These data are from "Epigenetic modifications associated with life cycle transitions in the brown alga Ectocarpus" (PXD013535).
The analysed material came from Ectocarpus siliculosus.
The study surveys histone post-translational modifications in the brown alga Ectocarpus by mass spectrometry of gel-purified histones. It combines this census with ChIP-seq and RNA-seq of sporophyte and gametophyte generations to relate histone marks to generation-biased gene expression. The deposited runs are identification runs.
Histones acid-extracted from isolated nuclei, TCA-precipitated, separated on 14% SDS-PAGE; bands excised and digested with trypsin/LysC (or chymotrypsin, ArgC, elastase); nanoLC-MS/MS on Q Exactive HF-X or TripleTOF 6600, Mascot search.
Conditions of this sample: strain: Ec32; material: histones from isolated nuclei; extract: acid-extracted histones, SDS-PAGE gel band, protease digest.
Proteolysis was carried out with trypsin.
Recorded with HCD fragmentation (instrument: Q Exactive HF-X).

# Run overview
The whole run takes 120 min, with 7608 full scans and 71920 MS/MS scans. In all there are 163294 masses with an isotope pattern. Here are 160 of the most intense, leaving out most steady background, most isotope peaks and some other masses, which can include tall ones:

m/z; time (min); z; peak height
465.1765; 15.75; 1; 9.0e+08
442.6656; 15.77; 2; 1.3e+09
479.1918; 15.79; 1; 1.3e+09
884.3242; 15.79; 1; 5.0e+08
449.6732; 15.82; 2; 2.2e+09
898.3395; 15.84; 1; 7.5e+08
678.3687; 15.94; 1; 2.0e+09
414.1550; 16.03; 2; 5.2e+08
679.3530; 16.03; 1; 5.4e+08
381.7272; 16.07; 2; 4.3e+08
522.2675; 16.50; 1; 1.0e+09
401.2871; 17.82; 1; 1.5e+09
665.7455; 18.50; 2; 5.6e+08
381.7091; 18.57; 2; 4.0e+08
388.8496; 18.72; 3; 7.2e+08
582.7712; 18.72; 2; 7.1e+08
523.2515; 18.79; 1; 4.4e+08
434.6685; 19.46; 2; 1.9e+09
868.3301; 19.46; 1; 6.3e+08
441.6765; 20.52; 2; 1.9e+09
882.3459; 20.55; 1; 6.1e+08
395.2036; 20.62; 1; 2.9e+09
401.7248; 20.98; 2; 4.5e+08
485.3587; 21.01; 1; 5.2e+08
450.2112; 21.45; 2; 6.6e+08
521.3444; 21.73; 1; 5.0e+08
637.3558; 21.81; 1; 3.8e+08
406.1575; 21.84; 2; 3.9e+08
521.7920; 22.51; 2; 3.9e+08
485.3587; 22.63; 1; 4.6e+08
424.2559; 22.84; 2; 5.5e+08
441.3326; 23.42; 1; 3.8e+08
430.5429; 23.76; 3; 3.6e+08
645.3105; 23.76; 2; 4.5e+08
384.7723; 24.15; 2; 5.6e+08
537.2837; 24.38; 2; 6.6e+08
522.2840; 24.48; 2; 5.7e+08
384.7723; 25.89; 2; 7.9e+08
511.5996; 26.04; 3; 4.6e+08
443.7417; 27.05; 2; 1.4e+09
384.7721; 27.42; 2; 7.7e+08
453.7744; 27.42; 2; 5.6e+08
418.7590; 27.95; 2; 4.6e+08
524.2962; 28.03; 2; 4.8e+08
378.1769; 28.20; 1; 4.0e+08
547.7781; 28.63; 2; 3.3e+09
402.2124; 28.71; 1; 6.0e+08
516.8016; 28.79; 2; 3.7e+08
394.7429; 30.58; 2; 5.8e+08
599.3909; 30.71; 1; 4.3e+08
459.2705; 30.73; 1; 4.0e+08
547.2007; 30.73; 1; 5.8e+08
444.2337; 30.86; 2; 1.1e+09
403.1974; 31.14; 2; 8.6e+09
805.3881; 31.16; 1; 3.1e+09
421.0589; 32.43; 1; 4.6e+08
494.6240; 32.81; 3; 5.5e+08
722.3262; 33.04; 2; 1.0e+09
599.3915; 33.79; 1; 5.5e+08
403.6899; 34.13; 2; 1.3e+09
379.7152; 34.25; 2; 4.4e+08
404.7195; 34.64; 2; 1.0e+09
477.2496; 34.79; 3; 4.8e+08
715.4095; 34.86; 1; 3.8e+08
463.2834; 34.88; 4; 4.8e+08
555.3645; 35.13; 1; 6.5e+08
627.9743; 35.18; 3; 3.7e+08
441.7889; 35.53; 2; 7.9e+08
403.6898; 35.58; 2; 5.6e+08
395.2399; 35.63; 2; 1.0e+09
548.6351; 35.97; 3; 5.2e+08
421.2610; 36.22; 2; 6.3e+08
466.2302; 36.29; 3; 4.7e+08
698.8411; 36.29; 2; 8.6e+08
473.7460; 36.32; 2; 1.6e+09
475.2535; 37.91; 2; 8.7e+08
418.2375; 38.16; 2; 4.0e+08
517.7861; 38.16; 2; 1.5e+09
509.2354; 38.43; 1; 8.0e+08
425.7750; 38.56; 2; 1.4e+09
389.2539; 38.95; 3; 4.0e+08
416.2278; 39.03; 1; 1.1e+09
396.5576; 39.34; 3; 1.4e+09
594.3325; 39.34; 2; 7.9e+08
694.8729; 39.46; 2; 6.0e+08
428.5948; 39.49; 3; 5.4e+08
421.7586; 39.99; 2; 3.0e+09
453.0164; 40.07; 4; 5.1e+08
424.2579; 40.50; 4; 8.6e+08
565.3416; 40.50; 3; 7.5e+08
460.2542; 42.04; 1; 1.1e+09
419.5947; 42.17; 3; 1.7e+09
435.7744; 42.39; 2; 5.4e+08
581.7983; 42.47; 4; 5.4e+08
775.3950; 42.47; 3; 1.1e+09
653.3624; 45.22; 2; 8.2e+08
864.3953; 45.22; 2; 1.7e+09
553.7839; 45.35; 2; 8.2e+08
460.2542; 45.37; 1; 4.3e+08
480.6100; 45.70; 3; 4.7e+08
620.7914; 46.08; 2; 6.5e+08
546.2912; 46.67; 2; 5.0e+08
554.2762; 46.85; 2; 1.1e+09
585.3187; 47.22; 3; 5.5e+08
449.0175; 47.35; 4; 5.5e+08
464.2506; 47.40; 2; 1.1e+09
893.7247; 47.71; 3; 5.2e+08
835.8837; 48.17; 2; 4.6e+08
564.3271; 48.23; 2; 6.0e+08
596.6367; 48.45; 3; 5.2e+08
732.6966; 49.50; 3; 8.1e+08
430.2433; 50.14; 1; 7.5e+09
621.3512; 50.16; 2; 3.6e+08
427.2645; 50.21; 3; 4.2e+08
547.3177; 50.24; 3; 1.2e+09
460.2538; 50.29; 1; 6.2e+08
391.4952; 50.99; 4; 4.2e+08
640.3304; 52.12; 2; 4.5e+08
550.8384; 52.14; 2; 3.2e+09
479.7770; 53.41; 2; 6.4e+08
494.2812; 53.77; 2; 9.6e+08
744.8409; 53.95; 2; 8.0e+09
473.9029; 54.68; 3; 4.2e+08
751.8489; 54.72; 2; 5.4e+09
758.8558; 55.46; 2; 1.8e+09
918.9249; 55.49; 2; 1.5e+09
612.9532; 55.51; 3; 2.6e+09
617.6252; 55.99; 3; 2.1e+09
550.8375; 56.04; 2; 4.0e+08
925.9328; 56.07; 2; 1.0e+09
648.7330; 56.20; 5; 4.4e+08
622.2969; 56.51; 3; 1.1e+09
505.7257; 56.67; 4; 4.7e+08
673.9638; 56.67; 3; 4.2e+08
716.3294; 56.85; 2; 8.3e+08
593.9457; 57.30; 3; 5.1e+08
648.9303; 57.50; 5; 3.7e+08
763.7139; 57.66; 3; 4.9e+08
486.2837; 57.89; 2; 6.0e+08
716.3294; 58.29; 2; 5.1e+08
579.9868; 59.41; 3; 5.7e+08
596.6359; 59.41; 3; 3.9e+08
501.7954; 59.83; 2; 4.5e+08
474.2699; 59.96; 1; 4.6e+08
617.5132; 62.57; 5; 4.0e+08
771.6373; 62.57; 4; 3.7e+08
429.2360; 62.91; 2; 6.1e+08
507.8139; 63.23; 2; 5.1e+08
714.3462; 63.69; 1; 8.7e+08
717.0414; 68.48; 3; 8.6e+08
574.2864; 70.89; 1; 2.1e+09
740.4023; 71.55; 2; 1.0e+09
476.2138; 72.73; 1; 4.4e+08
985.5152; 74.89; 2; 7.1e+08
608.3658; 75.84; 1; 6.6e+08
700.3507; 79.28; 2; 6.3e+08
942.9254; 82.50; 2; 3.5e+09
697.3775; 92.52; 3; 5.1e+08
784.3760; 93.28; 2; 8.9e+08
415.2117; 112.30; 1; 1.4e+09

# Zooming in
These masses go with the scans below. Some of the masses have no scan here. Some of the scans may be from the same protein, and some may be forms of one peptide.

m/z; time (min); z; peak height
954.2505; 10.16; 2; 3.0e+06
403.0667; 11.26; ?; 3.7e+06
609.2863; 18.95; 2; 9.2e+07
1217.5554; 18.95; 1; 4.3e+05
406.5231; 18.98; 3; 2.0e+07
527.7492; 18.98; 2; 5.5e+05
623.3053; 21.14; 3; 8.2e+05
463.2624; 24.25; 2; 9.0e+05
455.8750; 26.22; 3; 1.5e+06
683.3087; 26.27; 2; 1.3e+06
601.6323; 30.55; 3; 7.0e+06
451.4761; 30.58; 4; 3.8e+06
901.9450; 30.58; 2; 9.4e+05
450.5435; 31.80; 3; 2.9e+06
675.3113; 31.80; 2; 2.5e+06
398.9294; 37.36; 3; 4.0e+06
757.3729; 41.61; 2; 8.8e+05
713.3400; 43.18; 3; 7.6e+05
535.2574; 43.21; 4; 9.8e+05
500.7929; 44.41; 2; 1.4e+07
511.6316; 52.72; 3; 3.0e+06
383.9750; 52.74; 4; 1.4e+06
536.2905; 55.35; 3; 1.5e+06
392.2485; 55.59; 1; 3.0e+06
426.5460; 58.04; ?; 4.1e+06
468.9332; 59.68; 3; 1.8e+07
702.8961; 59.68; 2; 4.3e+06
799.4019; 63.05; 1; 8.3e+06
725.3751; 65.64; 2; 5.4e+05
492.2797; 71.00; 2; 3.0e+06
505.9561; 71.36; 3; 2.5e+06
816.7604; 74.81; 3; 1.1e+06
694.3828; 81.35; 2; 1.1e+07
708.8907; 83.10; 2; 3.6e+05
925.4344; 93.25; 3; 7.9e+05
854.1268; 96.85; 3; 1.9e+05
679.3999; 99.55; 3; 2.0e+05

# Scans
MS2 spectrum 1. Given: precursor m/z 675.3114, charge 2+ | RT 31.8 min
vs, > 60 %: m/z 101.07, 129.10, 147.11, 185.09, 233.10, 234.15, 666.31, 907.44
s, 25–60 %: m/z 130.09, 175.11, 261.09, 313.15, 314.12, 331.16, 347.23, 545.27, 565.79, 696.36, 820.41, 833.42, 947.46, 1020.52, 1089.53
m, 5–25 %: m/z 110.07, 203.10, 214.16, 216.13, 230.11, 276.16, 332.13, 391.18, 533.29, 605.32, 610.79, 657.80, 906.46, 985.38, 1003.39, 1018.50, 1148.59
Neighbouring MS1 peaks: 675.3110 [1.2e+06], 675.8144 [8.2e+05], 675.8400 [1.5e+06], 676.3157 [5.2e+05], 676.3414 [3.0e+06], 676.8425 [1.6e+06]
Fragment matches: 147.11: y1; 234.15: y2; 347.23: y3; 533.29: y5; 696.36: y6; 833.42: y7; 947.46: y8; 1018.50: y9; 1089.53: y10; 545.27: y10++; 610.79: y11++; 261.09: b2; 332.13: b3; 1003.39: b9; 129.10: y1-H2O; 130.09: y1-NH3; 216.13: y2-H2O; 314.12: b3-H2O; 985.38: b9-H2O; 233.10: a2; 666.31: precursor-H2O++; 110.07: imm. H
Candidate peptides:
  EMAANHYADLSK [99%]
From: nucleoside-diphosphate kinase (Esi_0101_0041, D7FGR6)

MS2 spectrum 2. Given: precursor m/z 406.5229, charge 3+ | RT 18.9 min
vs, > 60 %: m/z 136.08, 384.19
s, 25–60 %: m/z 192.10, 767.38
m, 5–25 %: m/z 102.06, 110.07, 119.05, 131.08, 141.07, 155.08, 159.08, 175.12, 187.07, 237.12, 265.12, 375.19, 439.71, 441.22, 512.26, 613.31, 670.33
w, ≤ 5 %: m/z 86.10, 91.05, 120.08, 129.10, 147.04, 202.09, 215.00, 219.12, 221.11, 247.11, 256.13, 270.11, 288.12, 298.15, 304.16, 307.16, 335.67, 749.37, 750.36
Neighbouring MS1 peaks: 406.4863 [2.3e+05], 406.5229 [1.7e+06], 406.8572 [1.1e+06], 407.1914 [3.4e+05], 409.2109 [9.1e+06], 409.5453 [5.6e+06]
Fragment matches: 175.12: y1; 304.16: y2; 441.22: y3; 221.11: y3++; 512.26: y4; 613.31: y5; 307.16: y5++; 670.33: y6; 335.67: y6++; 767.38: y7; 384.19: y7++; 265.12: b2; 298.15: y5-H2O++; 749.37: y7-H2O; 750.36: y7-NH3; 375.19: y7-H2O++; 439.71: y8-H2O++; 247.11: b2-H2O; 237.12: a2; 131.08: int TG-CO; 141.07: int TG-H2O; 155.08: int PG; 159.08: int TG; 187.07: int GE; 256.13: int PGT; 270.11: int TGE-H2O; 288.12: int TGE; 102.06: imm. E; 110.07: imm. H; 136.08: imm. Y
Candidate peptides:
  YTGEPGTAHER [99%]
From: nucleoside-diphosphate kinase (Esi_0101_0041, D7FGR6)

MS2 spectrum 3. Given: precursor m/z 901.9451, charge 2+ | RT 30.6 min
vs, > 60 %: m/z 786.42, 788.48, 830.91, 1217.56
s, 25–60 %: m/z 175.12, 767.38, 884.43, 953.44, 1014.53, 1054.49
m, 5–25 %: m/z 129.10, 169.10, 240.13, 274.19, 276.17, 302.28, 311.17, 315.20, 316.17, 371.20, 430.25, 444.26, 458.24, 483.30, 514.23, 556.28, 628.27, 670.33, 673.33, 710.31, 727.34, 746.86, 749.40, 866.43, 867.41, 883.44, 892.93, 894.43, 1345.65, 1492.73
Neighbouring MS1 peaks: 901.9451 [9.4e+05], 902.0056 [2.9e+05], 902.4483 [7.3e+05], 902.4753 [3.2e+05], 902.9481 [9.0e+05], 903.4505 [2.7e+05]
Against scan 2, the neutral mass is about 585.33 Da heavier. The peaks in common include scan 2's y1, y6 and y7.
Fragment matches: 175.12: y1; 670.33: y6; 767.38: y7; 953.44: y9; 1054.49: y10; 1217.56: y11; 1345.65: y12; 673.33: y12++; 1492.73: y13; 746.86: y13++; 830.91: y15++; 866.43: y16++; 240.13: b3; 311.17: b4; 458.24: b5; 749.40: b7; 430.25: a5; 892.93: precursor-H2O++; 169.10: int AP; 276.17: int FK; 316.17: int PAF; 444.26: int PAFK
Candidate peptides:
  AAPAFKYTGEPGTAHER [99%]
From: nucleoside-diphosphate kinase (Esi_0101_0041, D7FGR6)

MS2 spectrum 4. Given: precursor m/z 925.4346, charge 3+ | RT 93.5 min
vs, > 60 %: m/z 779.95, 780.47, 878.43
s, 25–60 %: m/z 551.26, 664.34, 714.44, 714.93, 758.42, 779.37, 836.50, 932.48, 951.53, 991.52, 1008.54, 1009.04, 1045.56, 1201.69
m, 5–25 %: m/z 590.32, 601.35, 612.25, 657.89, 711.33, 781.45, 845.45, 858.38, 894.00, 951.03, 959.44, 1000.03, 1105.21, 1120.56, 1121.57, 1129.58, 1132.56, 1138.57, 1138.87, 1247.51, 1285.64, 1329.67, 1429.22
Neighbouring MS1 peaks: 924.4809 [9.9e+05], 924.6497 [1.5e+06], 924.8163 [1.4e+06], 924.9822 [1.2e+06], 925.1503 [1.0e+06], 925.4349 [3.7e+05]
Fragment matches: none
Candidate peptides: unidentified

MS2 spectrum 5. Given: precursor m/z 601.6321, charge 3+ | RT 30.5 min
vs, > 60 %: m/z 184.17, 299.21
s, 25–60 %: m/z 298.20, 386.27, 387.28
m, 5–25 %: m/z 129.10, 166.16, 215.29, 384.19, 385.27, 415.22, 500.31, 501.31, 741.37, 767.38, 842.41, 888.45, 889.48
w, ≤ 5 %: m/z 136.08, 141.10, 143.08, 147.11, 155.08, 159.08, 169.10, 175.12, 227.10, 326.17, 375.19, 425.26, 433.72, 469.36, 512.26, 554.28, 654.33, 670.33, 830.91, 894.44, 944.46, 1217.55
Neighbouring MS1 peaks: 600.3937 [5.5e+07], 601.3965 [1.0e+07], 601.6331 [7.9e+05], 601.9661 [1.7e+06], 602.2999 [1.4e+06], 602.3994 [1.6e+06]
The same neutral mass as scan 3, in a different charge state and at about the same time. The peaks in common include scan 3's y1, y6, y7, y11 and y15++.
Fragment matches: 175.12: y1; 512.26: y4; 670.33: y6; 767.38: y7; 384.19: y7++; 1217.55: y11; 830.91: y15++; 554.28: y15+++; 143.08: b2; 375.19: y7-H2O++; 741.37: b15-H2O++; 136.08: imm. Y
Candidate peptides:
  AAPAFKYTGEPGTAHER [90%]
From: nucleoside-diphosphate kinase (Esi_0101_0041, D7FGR6)

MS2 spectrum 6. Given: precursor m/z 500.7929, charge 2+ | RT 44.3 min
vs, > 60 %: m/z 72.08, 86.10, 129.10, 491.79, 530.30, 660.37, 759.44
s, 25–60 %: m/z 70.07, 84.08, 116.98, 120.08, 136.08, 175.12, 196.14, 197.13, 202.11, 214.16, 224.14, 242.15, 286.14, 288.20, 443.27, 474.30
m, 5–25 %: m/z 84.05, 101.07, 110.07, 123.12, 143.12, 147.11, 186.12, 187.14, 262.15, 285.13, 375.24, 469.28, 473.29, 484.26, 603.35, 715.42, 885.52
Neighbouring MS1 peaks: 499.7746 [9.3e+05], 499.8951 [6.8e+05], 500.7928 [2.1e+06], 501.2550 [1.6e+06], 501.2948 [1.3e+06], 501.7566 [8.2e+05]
Fragment matches: 175.12: y1; 262.15: y2; 375.24: y3; 474.30: y4; 603.35: y5; 660.37: y6; 759.44: y7; 242.15: b2; 224.14: b2-H2O; 101.07: a1; 214.16: a2; 491.79: precursor-H2O++; 286.14: int VGE; 72.08: imm. V; 84.05: imm. E-H2O; 86.10: imm. L/I
Candidate peptides:
  QLVGEVISR [99%]
From: nucleoside-diphosphate kinase (Esi_0101_0041, D7FGR6)

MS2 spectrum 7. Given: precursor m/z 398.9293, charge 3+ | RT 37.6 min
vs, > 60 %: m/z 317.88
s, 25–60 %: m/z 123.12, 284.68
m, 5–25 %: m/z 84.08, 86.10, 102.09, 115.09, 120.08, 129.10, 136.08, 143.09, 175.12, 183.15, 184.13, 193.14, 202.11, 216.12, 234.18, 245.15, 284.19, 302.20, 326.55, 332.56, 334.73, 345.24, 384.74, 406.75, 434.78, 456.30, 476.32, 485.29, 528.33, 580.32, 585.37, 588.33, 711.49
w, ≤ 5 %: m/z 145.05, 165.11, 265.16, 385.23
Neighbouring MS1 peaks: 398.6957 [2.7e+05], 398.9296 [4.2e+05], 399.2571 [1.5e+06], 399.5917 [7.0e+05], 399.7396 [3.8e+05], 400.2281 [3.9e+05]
Fragment matches: none
Candidate peptides: no reliable match

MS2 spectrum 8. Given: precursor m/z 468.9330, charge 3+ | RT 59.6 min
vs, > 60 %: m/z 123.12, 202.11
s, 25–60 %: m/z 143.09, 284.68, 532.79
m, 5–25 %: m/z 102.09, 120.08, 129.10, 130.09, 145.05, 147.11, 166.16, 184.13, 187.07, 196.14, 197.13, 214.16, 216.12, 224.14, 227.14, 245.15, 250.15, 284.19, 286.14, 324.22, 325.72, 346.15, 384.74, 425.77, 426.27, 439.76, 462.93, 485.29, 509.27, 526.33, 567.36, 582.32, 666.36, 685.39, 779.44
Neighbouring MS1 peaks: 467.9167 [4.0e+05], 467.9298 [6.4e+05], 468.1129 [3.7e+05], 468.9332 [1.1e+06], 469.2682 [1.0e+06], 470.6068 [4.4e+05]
Fragment matches: 147.11: y1; 666.36: y5; 779.44: y6; 439.76: y7++; 532.79: y9++; 582.32: y10++; 129.10: y1-H2O; 130.09: y1-NH3; 224.14: b2-H2O; 509.27: b5-H2O; 214.16: a2; 462.93: precursor-H2O+++; 286.14: int VGE; 120.08: imm. F
Candidate peptides:
  QLVGEVISRFEK [99%]
From: nucleoside-diphosphate kinase (Esi_0101_0041, D7FGR6)

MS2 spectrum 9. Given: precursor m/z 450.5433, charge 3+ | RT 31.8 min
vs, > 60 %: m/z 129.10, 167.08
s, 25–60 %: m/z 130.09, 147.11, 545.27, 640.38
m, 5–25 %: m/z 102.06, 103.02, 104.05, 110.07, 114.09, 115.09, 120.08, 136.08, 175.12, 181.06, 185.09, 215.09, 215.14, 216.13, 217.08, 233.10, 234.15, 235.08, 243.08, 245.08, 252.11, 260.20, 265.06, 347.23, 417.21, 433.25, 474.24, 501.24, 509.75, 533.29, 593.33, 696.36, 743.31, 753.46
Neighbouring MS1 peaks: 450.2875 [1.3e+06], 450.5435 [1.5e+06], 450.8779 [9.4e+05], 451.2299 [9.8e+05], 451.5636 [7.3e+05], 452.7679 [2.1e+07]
Same neutral mass as scan 1, in a different charge state and at about the same time. Shared peaks include that scan's y1, y2, y3, y5, y6 and y10++.
Fragment matches: 147.11: y1; 234.15: y2; 347.23: y3; 533.29: y5; 696.36: y6; 417.21: y7++; 509.75: y9++; 545.27: y10++; 129.10: y1-H2O; 130.09: y1-NH3; 216.13: y2-H2O; 501.24: y9-NH3++; 243.08: b2-H2O; 102.06: a1; 233.10: a2; 252.11: int NH; 104.05: imm. M; 110.07: imm. H; 136.08: imm. Y
Candidate peptides:
  EMAANHYADLSK [99%]
From: nucleoside-diphosphate kinase (Esi_0101_0041, D7FGR6)

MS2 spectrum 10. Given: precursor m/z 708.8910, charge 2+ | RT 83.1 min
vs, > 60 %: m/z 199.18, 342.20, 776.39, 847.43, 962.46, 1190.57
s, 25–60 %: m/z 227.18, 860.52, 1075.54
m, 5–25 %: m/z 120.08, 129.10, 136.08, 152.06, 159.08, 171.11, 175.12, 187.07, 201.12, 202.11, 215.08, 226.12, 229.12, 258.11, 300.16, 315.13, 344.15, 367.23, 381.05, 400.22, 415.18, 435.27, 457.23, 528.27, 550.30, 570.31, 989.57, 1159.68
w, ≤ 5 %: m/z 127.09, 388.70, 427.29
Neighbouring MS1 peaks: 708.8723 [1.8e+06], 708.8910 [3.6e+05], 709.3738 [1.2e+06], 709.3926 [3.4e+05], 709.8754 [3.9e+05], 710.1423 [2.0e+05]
Fragment matches: 860.52: y8; 989.57: y9; 1159.68: y11; 187.07: b2; 258.11: b3; 315.13: b4; 129.10: y1-H2O; 201.12: y2-NH3; 159.08: a2; 136.08: imm. Y
Candidate peptides:
  DAAGLEPVVAYLAK [90%]
From: Conserved WD40 repeat-containing protein (WD40, D8LJP1)
Probable co-eluting peptide: LLDLDAPEDFIR (2+, m/z 708.87): 175.12: y1; 227.18: b2; 342.20: b3; 435.27: y3; 550.30: y4; 570.31: b5; 776.39: y6; 847.43: y7; 962.46: y8; 1075.54: y9; 1190.57: y10

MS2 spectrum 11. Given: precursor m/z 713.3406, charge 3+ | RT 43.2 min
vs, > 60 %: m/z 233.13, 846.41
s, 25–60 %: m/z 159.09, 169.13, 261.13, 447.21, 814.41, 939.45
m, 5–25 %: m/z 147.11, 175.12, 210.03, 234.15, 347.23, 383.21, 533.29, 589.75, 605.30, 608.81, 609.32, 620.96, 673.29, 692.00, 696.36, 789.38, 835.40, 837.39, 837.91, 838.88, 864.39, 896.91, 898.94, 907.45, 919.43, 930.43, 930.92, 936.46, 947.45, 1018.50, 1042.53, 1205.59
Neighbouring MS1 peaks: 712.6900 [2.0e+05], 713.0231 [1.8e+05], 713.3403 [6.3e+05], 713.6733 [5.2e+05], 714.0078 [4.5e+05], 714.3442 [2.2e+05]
Against scan 1, this peptide measures about 788.39 Da heavier. The peaks in common include that scan's y1, y2, y3, y6, y8 and y9. Moved by the same mass, divided by the ion's charge: that scan's y10++ to 939.45 (y16++ here).
Fragment matches: 147.11: y1; 234.15: y2; 347.23: y3; 696.36: y6; 947.45: y8; 1018.50: y9; 846.41: y15++; 939.45: y16++; 261.13: b2; 447.21: b3; 838.88: b14++; 930.43: y8-NH3; 814.41: y15-CH4SO++; 907.45: y16-CH4SO++; 930.92: y16-NH3++; 383.21: b3-CH4SO; 233.13: a2; 159.09: imm. W
Candidate peptides:
  M(ox)IWPTKEM(ox)AANHYADLSK [99%]
From: nucleoside-diphosphate kinase (Esi_0101_0041, D7FGR6)

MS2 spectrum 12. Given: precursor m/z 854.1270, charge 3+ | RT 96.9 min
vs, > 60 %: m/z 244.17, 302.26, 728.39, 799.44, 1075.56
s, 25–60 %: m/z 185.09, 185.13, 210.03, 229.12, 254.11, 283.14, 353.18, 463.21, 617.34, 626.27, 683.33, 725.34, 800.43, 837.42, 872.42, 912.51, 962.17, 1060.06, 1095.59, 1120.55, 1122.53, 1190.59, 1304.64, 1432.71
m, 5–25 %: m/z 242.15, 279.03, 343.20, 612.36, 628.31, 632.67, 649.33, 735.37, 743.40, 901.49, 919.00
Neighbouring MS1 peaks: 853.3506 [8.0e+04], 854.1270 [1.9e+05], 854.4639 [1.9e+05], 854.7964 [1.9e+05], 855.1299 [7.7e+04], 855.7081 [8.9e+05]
Fragment matches: none
Candidate peptides: unknown

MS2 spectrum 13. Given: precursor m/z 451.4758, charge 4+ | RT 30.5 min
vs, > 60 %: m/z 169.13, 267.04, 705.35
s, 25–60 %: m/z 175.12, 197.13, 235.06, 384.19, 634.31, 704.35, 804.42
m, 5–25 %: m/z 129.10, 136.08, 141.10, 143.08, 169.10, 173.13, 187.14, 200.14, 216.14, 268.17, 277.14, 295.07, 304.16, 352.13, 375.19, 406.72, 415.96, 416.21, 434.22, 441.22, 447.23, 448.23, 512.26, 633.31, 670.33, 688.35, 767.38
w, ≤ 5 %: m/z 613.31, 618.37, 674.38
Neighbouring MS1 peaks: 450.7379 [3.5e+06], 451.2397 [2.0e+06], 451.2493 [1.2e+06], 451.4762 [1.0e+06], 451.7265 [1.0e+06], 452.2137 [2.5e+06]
Same neutral mass as scan 5, at another charge and at about the same time. Recurring here: that scan's b2, y1, y4, y6, y7 and y7++.
Fragment matches: 175.12: y1; 304.16: y2; 441.22: y3; 512.26: y4; 613.31: y5; 670.33: y6; 767.38: y7; 384.19: y7++; 415.96: y15++++; 143.08: b2; 375.19: y7-H2O++; 136.08: imm. Y
Candidate peptides:
  AAPAFKYTGEPGTAHER [99%]
From: nucleoside-diphosphate kinase (Esi_0101_0041, D7FGR6)

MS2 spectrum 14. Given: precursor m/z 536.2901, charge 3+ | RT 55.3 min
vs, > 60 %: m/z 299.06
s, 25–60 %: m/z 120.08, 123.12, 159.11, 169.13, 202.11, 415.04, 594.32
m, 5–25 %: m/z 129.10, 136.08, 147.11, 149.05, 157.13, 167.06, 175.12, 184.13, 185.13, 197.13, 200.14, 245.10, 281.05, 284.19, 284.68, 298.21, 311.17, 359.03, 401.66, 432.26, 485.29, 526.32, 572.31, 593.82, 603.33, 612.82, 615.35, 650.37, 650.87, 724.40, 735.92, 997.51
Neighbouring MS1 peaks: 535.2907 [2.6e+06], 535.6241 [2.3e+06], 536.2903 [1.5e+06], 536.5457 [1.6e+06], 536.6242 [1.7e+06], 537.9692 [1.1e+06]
Fragment matches: 175.12: y1; 432.26: y4; 997.51: y9; 612.82: y11++; 159.11: a2
Candidate peptides:
  SVPVNLGEELHGSLR [90%]
From: Ribosome biogenesis protein NOP53 (Esi_0640_0006, D7G5F1)

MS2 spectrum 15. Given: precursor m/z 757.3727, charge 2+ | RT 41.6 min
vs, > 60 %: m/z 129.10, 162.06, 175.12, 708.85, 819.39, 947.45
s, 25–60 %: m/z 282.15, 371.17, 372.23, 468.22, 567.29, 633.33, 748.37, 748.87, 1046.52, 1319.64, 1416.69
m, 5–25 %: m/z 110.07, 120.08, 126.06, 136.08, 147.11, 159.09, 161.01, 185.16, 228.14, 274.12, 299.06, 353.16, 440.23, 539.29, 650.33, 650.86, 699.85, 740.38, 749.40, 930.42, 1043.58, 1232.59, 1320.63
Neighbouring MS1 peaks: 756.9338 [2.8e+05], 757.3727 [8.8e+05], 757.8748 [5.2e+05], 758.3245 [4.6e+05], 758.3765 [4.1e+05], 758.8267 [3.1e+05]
Fragment matches: none
Candidate peptides: no confident match

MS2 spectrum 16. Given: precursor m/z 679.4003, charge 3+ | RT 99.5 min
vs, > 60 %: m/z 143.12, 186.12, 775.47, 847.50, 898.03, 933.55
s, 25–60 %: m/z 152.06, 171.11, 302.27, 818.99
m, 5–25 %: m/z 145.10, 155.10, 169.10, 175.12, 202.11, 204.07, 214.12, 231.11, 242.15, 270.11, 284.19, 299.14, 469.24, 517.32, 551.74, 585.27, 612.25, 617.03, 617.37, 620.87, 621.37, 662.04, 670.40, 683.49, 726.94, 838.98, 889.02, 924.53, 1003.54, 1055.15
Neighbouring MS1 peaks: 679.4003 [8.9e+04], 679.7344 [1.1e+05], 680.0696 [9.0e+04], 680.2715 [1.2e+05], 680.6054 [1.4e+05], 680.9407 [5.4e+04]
Fragment matches: 175.12: y1; 620.87: y11++; 670.40: y12++; 726.94: y13++; 775.47: y14++; 818.99: y15++; 847.50: y16++; 898.03: y17++; 933.55: y18++; 171.11: b2; 242.15: b3; 838.98: y16-NH3++; 889.02: y17-H2O++; 924.53: y18-H2O++; 469.24: b6-H2O; 143.12: a2; 621.37: y11++ 13C
Candidate peptides:
  GLATGSPLVVAALLEALRER [90%]
From: Conserved WD40 repeat-containing protein (WD40, D8LJP1)

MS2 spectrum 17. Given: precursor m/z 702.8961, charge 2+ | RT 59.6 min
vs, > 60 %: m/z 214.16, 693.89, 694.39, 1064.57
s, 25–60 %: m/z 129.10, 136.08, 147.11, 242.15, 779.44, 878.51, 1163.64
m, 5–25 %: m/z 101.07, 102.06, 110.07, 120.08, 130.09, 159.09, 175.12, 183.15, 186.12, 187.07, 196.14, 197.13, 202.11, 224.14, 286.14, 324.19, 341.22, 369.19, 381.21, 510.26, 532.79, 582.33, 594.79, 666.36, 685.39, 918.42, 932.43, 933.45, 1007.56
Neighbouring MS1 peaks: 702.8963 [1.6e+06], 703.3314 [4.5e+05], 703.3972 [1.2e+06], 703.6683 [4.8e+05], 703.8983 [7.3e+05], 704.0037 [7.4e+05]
Same neutral mass as scan 8, in a different charge state and at about the same time. Recurring here: scan 8's y1, y5, y6, y9++ and y10++.
Fragment matches: 147.11: y1; 666.36: y5; 779.44: y6; 878.51: y7; 1007.56: y8; 1064.57: y9; 532.79: y9++; 1163.64: y10; 582.33: y10++; 242.15: b2; 341.22: b3; 129.10: y1-H2O; 130.09: y1-NH3; 224.14: b2-H2O; 324.19: b3-NH3; 381.21: b4-NH3; 510.26: b5-NH3; 101.07: a1; 214.16: a2; 693.89: precursor-H2O++; 694.39: precursor-NH3++; 187.07: int GE; 286.14: int VGE; 102.06: imm. E; 120.08: imm. F
Candidate peptides:
  QLVGEVISRFEK [99%]
From: nucleoside-diphosphate kinase (Esi_0101_0041, D7FGR6)

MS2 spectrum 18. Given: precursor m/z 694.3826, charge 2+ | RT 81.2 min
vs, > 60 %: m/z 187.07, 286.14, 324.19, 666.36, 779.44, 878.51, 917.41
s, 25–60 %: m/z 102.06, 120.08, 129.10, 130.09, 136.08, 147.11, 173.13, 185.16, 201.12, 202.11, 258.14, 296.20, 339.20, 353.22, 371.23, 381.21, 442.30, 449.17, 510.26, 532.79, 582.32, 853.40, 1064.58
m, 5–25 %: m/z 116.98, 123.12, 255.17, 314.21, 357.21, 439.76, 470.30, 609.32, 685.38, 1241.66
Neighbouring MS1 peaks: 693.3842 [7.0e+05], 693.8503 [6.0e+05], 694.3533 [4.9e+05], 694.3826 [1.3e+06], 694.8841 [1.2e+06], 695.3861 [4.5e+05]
Relative to scan 8, this peptide measures about 17.03 Da lighter. Shared peaks include scan 8's y1, y5, y6, y7++, y9++ and y10++.
Fragment matches: 147.11: y1; 666.36: y5; 779.44: y6; 878.51: y7; 439.76: y7++; 1064.58: y9; 532.79: y9++; 582.32: y10++; 324.19: b3; 381.21: b4; 510.26: b5; 609.32: b6; 1241.66: b11; 129.10: y1-H2O; 130.09: y1-NH3; 258.14: y2-H2O; 296.20: a3; 353.22: a4; 685.38: precursor-H2O++; 173.13: int IS-CO; 187.07: int GE; 201.12: int IS; 286.14: int VGE; 102.06: imm. E; 120.08: imm. F
Candidate peptides:
  (pyro)-QLVGEVISRFEK [99%]
From: nucleoside-diphosphate kinase (Esi_0101_0041, D7FGR6)

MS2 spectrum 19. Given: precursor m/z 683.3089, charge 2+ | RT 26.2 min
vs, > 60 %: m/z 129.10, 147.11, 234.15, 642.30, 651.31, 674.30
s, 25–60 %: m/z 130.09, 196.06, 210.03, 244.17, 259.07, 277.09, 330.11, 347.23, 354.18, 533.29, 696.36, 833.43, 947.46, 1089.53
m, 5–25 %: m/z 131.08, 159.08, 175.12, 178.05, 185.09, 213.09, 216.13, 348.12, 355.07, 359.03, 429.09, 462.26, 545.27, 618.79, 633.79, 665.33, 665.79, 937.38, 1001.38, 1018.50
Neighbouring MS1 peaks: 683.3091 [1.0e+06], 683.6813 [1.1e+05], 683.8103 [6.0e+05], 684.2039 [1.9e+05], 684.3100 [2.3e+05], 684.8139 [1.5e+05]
Relative to scan 1, this peptide measures about 15.99 Da heavier. Recurring here: that scan's y2, y3, y5, y6, y8, y9, y10 and y10++. Moved by the same mass, divided by the ion's charge: scan 1's b2 to 277.09, b3 to 348.12, y11++ to 618.79.
Fragment matches: 147.11: y1; 234.15: y2; 347.23: y3; 462.26: y4; 533.29: y5; 696.36: y6; 947.46: y8; 1018.50: y9; 1089.53: y10; 545.27: y10++; 618.79: y11++; 277.09: b2; 348.12: b3; 129.10: y1-H2O; 130.09: y1-NH3; 216.13: y2-H2O; 213.09: b2-CH4SO; 259.07: b2-H2O; 330.11: b3-H2O; 1001.38: b9-H2O; 651.31: precursor-CH4SO++; 674.30: precursor-H2O++
Candidate peptides:
  EM(ox)AANHYADLSK [99%]
From: nucleoside-diphosphate kinase (Esi_0101_0041, D7FGR6)

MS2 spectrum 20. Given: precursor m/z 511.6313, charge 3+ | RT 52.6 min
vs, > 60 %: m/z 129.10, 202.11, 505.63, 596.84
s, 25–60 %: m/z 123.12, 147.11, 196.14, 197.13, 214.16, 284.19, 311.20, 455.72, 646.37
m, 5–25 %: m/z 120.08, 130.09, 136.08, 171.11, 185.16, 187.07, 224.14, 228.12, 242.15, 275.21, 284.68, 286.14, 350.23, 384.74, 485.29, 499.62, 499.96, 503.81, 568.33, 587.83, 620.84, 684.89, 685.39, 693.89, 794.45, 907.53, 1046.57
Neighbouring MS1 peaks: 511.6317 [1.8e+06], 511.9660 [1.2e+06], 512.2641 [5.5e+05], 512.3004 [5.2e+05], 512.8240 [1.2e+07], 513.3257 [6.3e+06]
Against scan 17, the neutral mass is about 128.09 Da heavier. Recurring here: that scan's b2 and y1. Shifted by that mass, divided by the ion's charge: scan 17's y5 to 794.45 (y6 here), y6 to 907.53 (y7 here), y9++ to 596.84 (y10++ here), y10++ to 646.37 (y11++ here).
Fragment matches: 147.11: y1; 275.21: y2; 794.45: y6; 907.53: y7; 503.81: y8++; 568.33: y9++; 596.84: y10++; 646.37: y11++; 242.15: b2; 693.89: b12++; 129.10: y1-H2O; 130.09: y1-NH3; 587.83: y10-H2O++; 224.14: b2-H2O; 620.84: b11-H2O++; 684.89: b12-H2O++; 214.16: a2; 505.63: precursor-H2O+++; 187.07: int GE; 286.14: int VGE; 120.08: imm. F; 685.39: b12-H2O++ 13C
Candidate peptides:
  QLVGEVISRFEKK [99%]
From: nucleoside-diphosphate kinase (Esi_0101_0041, D7FGR6)

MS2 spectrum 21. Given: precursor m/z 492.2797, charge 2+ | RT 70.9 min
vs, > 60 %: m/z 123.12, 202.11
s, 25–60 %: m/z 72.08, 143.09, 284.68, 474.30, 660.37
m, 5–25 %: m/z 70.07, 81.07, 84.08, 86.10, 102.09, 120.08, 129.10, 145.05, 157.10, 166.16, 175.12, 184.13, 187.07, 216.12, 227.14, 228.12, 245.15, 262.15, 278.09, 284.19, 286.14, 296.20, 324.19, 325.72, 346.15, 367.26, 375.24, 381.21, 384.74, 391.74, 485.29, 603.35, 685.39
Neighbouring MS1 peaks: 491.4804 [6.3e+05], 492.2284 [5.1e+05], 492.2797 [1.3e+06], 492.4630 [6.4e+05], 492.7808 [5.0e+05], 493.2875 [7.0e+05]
Compared with scan 6, the neutral mass is about 17.03 Da lighter. Recurring here: that scan's y1, y2, y3, y4, y5 and y6.
Fragment matches: 175.12: y1; 262.15: y2; 375.24: y3; 474.30: y4; 603.35: y5; 660.37: y6; 381.21: b4; 296.20: a3; 286.14: int VGE; 72.08: imm. V; 86.10: imm. L/I
Candidate peptides:
  (pyro)-QLVGEVISR [99%]
From: nucleoside-diphosphate kinase (Esi_0101_0041, D7FGR6)

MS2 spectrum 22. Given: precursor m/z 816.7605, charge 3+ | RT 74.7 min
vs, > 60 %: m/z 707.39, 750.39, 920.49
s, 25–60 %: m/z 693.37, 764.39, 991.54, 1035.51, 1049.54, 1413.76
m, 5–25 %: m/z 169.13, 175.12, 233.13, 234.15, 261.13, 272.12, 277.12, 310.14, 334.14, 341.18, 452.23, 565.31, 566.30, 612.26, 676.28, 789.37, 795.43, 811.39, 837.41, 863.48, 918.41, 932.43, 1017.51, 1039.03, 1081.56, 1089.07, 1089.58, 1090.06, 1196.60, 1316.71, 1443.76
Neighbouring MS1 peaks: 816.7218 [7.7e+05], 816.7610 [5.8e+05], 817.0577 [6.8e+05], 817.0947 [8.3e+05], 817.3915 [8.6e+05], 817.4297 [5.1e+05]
Fragment matches: 234.15: y2; 795.43: y7; 991.54: y9; 1316.71: y12; 1413.76: y13; 707.39: y13++; 1089.07: y20++; 272.12: b3; 837.41: b8; 1035.51: b10; 1017.51: b10-H2O; 1049.54: b20-H2O++; 310.14: int PPD; 341.18: int PDK; 1089.58: y20++ 13C
Candidate peptides:
  AAEPDKPQPTPPDLPVSFLDVSK [90%]
From: Serine racemase (Esi_0011_0179, D8LCR6)

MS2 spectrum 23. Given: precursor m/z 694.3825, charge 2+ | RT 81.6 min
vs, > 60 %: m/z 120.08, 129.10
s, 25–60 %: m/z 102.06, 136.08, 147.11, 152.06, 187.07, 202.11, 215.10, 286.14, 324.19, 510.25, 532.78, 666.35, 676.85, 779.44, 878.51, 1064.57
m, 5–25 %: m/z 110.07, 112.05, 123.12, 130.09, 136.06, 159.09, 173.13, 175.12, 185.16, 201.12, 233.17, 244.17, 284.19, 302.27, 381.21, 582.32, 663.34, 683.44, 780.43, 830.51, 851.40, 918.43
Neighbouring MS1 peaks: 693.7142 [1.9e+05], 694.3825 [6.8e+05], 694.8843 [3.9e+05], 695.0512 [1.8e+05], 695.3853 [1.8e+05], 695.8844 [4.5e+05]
The same precursor as scan 18 and at about the same time. The peaks in common include scan 18's b5, y1, y5, y6, y7, y9, y9++ and y10++.
Fragment matches: 147.11: y1; 666.35: y5; 779.44: y6; 878.51: y7; 1064.57: y9; 532.78: y9++; 582.32: y10++; 324.19: b3; 381.21: b4; 510.25: b5; 129.10: y1-H2O; 130.09: y1-NH3; 286.14: int VGE; 102.06: imm. E; 120.08: imm. F
Candidate peptides:
  (pyro)-QLVGEVISRFEK [99%]
From: nucleoside-diphosphate kinase (Esi_0101_0041, D7FGR6)

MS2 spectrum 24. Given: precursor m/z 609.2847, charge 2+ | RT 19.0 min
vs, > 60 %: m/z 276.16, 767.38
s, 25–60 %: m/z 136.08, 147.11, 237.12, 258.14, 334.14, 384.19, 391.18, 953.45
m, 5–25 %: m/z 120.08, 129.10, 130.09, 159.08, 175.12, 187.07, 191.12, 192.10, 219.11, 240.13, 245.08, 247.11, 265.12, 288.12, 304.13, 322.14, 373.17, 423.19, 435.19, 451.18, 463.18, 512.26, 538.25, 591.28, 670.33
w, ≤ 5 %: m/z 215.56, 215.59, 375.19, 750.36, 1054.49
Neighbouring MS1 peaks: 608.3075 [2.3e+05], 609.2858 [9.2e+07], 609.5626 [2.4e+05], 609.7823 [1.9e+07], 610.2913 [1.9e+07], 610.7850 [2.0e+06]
Same neutral mass as scan 2, at another charge and at about the same time. The peaks in common include scan 2's b2, y1, y4, y6, y7 and y7++.
Fragment matches: 175.12: y1; 512.26: y4; 670.33: y6; 767.38: y7; 384.19: y7++; 953.45: y9; 1054.49: y10; 265.12: b2; 322.14: b3; 451.18: b4; 375.19: y7-H2O++; 247.11: b2-H2O; 304.13: b3-H2O; 237.12: a2; 423.19: a4; 159.08: int TG; 187.07: int GE; 288.12: int TGE; 136.08: imm. Y
Candidate peptides:
  YTGEPGTAHER [90%]
From: nucleoside-diphosphate kinase (Esi_0101_0041, D7FGR6)

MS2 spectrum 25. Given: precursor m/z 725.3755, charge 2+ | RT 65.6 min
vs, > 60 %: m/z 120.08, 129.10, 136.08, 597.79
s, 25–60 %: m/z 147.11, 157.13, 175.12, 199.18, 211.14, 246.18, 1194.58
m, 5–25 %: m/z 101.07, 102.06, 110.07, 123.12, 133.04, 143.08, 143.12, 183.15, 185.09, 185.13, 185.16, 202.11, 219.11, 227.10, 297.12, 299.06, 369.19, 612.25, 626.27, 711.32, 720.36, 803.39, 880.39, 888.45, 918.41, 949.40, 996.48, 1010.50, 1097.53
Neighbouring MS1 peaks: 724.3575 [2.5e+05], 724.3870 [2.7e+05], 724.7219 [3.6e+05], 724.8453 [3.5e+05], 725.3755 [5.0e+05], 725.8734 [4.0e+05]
Fragment matches: 147.11: y1; 246.18: y2; 1010.50: y8; 1097.53: y9; 1194.58: y10; 597.79: y10++; 143.08: b2; 129.10: y1-H2O; 101.07: imm. Q; 120.08: imm. F; 133.04: imm. C(cam)
Candidate peptides:
  AALPSTC(cam)QIFDVK [99%]
From: 30S ribosomal protein S18 (Esi_0047_0095, D7G2B0)

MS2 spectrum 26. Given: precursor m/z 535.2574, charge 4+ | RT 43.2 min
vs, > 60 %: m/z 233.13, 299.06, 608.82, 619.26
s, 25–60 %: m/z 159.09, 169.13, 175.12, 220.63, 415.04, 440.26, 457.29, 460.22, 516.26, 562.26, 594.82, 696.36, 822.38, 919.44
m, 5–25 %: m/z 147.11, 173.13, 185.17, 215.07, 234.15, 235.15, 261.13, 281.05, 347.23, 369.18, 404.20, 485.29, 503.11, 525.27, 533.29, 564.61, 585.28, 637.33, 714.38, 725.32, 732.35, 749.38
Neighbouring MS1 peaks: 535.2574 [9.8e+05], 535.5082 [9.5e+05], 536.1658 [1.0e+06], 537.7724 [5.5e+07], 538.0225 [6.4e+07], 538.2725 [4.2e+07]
Same neutral mass as scan 11, in a different charge state and at about the same time. Shared peaks include scan 11's b2, y1, y2, y3 and y6.
Fragment matches: 147.11: y1; 234.15: y2; 347.23: y3; 533.29: y5; 696.36: y6; 564.61: y15+++; 261.13: b2; 233.13: a2; 159.09: imm. W
Candidate peptides:
  M(ox)IWPTKEM(ox)AANHYADLSK [90%]
From: nucleoside-diphosphate kinase (Esi_0101_0041, D7FGR6)

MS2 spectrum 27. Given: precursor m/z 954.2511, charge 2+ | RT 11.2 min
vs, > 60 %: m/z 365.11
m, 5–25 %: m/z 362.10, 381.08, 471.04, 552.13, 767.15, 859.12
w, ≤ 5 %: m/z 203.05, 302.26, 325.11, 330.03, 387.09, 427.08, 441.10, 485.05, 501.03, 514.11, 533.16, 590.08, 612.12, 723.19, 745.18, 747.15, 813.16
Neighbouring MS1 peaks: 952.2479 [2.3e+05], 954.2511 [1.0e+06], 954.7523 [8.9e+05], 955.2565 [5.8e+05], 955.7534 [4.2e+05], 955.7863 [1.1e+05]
Fragment matches: none
Candidate peptides: unidentified

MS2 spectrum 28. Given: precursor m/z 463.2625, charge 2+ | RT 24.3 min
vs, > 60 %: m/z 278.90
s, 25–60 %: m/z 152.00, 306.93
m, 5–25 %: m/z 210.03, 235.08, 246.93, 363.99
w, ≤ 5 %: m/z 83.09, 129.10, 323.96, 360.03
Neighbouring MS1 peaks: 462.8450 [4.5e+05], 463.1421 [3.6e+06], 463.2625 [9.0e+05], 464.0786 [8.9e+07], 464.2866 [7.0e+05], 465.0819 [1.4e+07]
Fragment matches: 129.10: y1-H2O
Candidate peptides:
  GYKLVAM(ox)K [45%]
From: nucleoside-diphosphate kinase (Esi_0101_0041, D7FGR6), if the peptide is right

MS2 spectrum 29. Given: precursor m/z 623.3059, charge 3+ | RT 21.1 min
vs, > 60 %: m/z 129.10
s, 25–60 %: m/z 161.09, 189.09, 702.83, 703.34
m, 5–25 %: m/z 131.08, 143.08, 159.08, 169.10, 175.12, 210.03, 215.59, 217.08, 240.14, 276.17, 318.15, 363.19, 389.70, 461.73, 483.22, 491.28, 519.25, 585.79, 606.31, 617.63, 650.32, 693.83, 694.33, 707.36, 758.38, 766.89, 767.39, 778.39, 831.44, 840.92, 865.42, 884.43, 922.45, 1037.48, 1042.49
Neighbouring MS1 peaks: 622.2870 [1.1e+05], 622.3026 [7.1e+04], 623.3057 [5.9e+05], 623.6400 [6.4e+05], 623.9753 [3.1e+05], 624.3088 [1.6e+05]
Fragment matches: 363.19: y3; 491.28: y4; 606.31: y5; 707.36: y6; 778.39: y7; 389.70: y7++; 865.42: y8; 922.45: y9; 461.73: y9++; 1037.48: y10; 519.25: y10++; 702.83: y14++; 766.89: y15++; 189.09: b2; 831.44: b8; 217.08: y2-H2O; 693.83: y14-H2O++; 694.33: y14-NH3++; 318.15: b3-H2O; 161.09: a2; 617.63: precursor-NH3+++; 131.08: int SA-CO; 143.08: int AA; 159.08: int SA; 169.10: int PA; 240.14: int PAA; 276.17: int FK; 483.22: int PAAQD; 767.39: y15++ 13C
Candidate peptides:
  TSFKPAAQDGSATDKKES [99%]
From: Uncharacterized protein (Esi_0018_0103, D7FNL2)

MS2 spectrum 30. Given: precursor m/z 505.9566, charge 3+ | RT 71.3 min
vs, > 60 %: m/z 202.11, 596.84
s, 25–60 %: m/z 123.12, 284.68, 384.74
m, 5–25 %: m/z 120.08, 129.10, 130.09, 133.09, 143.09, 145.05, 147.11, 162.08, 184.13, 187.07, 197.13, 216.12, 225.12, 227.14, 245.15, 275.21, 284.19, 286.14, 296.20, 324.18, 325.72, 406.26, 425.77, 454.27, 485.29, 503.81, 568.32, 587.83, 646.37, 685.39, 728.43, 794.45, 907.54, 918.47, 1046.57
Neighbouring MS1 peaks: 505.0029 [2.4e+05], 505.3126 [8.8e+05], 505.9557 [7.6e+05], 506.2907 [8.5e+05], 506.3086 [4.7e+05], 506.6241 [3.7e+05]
Relative to scan 20, this peptide measures about 17.02 Da lighter. Shared peaks include that scan's y1, y2, y6, y7, y8++, y9++, y10++ and y11++. Moved by the same mass: scan 20's b2 to 225.12.
Fragment matches: 147.11: y1; 275.21: y2; 794.45: y6; 907.54: y7; 454.27: y7++; 503.81: y8++; 568.32: y9++; 596.84: y10++; 646.37: y11++; 225.12: b2; 129.10: y1-H2O; 130.09: y1-NH3; 587.83: y10-H2O++; 197.13: a2; 296.20: a3; 187.07: int GE; 286.14: int VGE; 120.08: imm. F
Candidate peptides:
  (pyro)-QLVGEVISRFEKK [99%]
From: nucleoside-diphosphate kinase (Esi_0101_0041, D7FGR6)

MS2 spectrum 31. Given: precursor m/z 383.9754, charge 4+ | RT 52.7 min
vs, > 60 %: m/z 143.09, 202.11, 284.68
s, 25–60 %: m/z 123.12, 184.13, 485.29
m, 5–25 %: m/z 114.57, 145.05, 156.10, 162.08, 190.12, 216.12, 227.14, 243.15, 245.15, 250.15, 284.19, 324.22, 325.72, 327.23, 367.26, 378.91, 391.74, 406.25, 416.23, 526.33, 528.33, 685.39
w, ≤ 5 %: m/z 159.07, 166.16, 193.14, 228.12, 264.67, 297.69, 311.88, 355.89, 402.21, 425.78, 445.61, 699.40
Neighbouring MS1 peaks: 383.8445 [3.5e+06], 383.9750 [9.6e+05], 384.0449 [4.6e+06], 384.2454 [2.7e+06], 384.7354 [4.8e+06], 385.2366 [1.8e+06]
Fragment matches: 685.39: b12-NH3++
Candidate peptides:
  QLVGEVISRFEKK [60%]
From: nucleoside-diphosphate kinase (Esi_0101_0041, D7FGR6), if the peptide is right

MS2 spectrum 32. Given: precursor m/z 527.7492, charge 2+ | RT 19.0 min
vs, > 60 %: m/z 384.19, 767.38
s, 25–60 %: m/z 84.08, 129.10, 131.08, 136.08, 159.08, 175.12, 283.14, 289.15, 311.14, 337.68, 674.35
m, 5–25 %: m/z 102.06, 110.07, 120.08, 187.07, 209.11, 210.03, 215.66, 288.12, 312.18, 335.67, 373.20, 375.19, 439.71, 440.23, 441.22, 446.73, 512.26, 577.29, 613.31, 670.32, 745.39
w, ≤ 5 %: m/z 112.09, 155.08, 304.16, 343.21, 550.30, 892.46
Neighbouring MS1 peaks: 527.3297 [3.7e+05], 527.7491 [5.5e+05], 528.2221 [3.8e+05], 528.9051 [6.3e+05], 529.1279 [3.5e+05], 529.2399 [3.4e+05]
Compared with scan 2, this peptide measures about 163.06 Da lighter. The two peak together, so the shorter may have broken off the longer in the ion source. Shared peaks include that scan's y2, y3, y4, y5, y6, y6++, y7 and y7++.
Fragment matches: 175.12: y1; 304.16: y2; 441.22: y3; 512.26: y4; 613.31: y5; 670.32: y6; 335.67: y6++; 767.38: y7; 384.19: y7++; 159.08: b2; 288.12: b3; 375.19: y7-H2O++; 439.71: y8-H2O++; 131.08: a2; 155.08: int PG; 187.07: int GE; 209.11: int AH; 102.06: imm. E; 110.07: imm. H; 112.09: imm. R-NH3
Candidate peptides:
  TGEPGTAHER [99%]
From: nucleoside-diphosphate kinase (Esi_0101_0041, D7FGR6)

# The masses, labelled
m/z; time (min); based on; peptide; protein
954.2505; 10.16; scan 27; not assigned; -
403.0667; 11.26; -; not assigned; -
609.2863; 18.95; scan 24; YTGEPGTAHER; nucleoside-diphosphate kinase (D7FGR6)
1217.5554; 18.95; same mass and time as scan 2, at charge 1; YTGEPGTAHER; nucleoside-diphosphate kinase (D7FGR6)
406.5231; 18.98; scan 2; YTGEPGTAHER; nucleoside-diphosphate kinase (D7FGR6)
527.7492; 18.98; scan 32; TGEPGTAHER; nucleoside-diphosphate kinase (D7FGR6)
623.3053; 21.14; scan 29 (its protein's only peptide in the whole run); TSFKPAAQDGSATDKKES; Uncharacterized protein (D7FNL2) (rests on one peptide)
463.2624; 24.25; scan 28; GYKLVAM(ox)K (only a guess); nucleoside-diphosphate kinase (D7FGR6), if the peptide is right
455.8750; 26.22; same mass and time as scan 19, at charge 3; EM(ox)AANHYADLSK; nucleoside-diphosphate kinase (D7FGR6)
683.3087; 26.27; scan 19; EM(ox)AANHYADLSK; nucleoside-diphosphate kinase (D7FGR6)
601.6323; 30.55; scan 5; AAPAFKYTGEPGTAHER; nucleoside-diphosphate kinase (D7FGR6)
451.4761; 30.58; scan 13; AAPAFKYTGEPGTAHER; nucleoside-diphosphate kinase (D7FGR6)
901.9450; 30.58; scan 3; AAPAFKYTGEPGTAHER; nucleoside-diphosphate kinase (D7FGR6)
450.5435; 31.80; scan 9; EMAANHYADLSK; nucleoside-diphosphate kinase (D7FGR6)
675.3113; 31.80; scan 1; EMAANHYADLSK; nucleoside-diphosphate kinase (D7FGR6)
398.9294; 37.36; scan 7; not assigned; -
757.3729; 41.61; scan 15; not assigned; -
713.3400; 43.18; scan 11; M(ox)IWPTKEM(ox)AANHYADLSK; nucleoside-diphosphate kinase (D7FGR6)
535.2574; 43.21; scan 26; M(ox)IWPTKEM(ox)AANHYADLSK; nucleoside-diphosphate kinase (D7FGR6)
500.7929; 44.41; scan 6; QLVGEVISR; nucleoside-diphosphate kinase (D7FGR6)
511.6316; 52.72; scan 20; QLVGEVISRFEKK; nucleoside-diphosphate kinase (D7FGR6)
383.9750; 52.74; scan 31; QLVGEVISRFEKK (uncertain); nucleoside-diphosphate kinase (D7FGR6), if the peptide is right
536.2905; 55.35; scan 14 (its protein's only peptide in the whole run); SVPVNLGEELHGSLR; Ribosome biogenesis protein NOP53 (D7G5F1) (rests on one peptide)
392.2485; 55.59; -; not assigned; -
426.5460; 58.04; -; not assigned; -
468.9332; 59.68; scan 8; QLVGEVISRFEK; nucleoside-diphosphate kinase (D7FGR6)
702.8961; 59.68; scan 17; QLVGEVISRFEK; nucleoside-diphosphate kinase (D7FGR6)
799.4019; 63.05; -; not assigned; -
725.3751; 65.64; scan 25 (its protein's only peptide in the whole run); AALPSTC(cam)QIFDVK; 30S ribosomal protein S18 (D7G2B0) (rests on one peptide)
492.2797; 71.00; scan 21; (pyro)-QLVGEVISR; nucleoside-diphosphate kinase (D7FGR6)
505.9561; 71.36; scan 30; (pyro)-QLVGEVISRFEKK; nucleoside-diphosphate kinase (D7FGR6)
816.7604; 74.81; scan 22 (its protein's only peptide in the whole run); AAEPDKPQPTPPDLPVSFLDVSK; Serine racemase (D8LCR6) (rests on one peptide)
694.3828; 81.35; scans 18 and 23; (pyro)-QLVGEVISRFEK; nucleoside-diphosphate kinase (D7FGR6)
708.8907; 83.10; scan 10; DAAGLEPVVAYLAK; WD40
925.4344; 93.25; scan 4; not assigned; -
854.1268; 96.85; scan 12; not assigned; -
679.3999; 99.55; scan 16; GLATGSPLVVAALLEALRER; WD40

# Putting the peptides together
- Scans 1, 2, 3, 5, 6, 8, 9, 11, 13, 17, 18, 19, 20, 21, 23, 24, 26, 30 and 32: 8 peptides of nucleoside-diphosphate kinase (Esi_0101_0041, D7FGR6). These scans cover residues 73-89, 102-114 and 123-140 of its 237 residues. Scans 28 and 31 may belong here too.
- Scans 10 and 16: 2 peptides of Conserved WD40 repeat-containing protein (WD40, D8LJP1). These scans cover residues 404-423 and 434-447 of its 494 residues.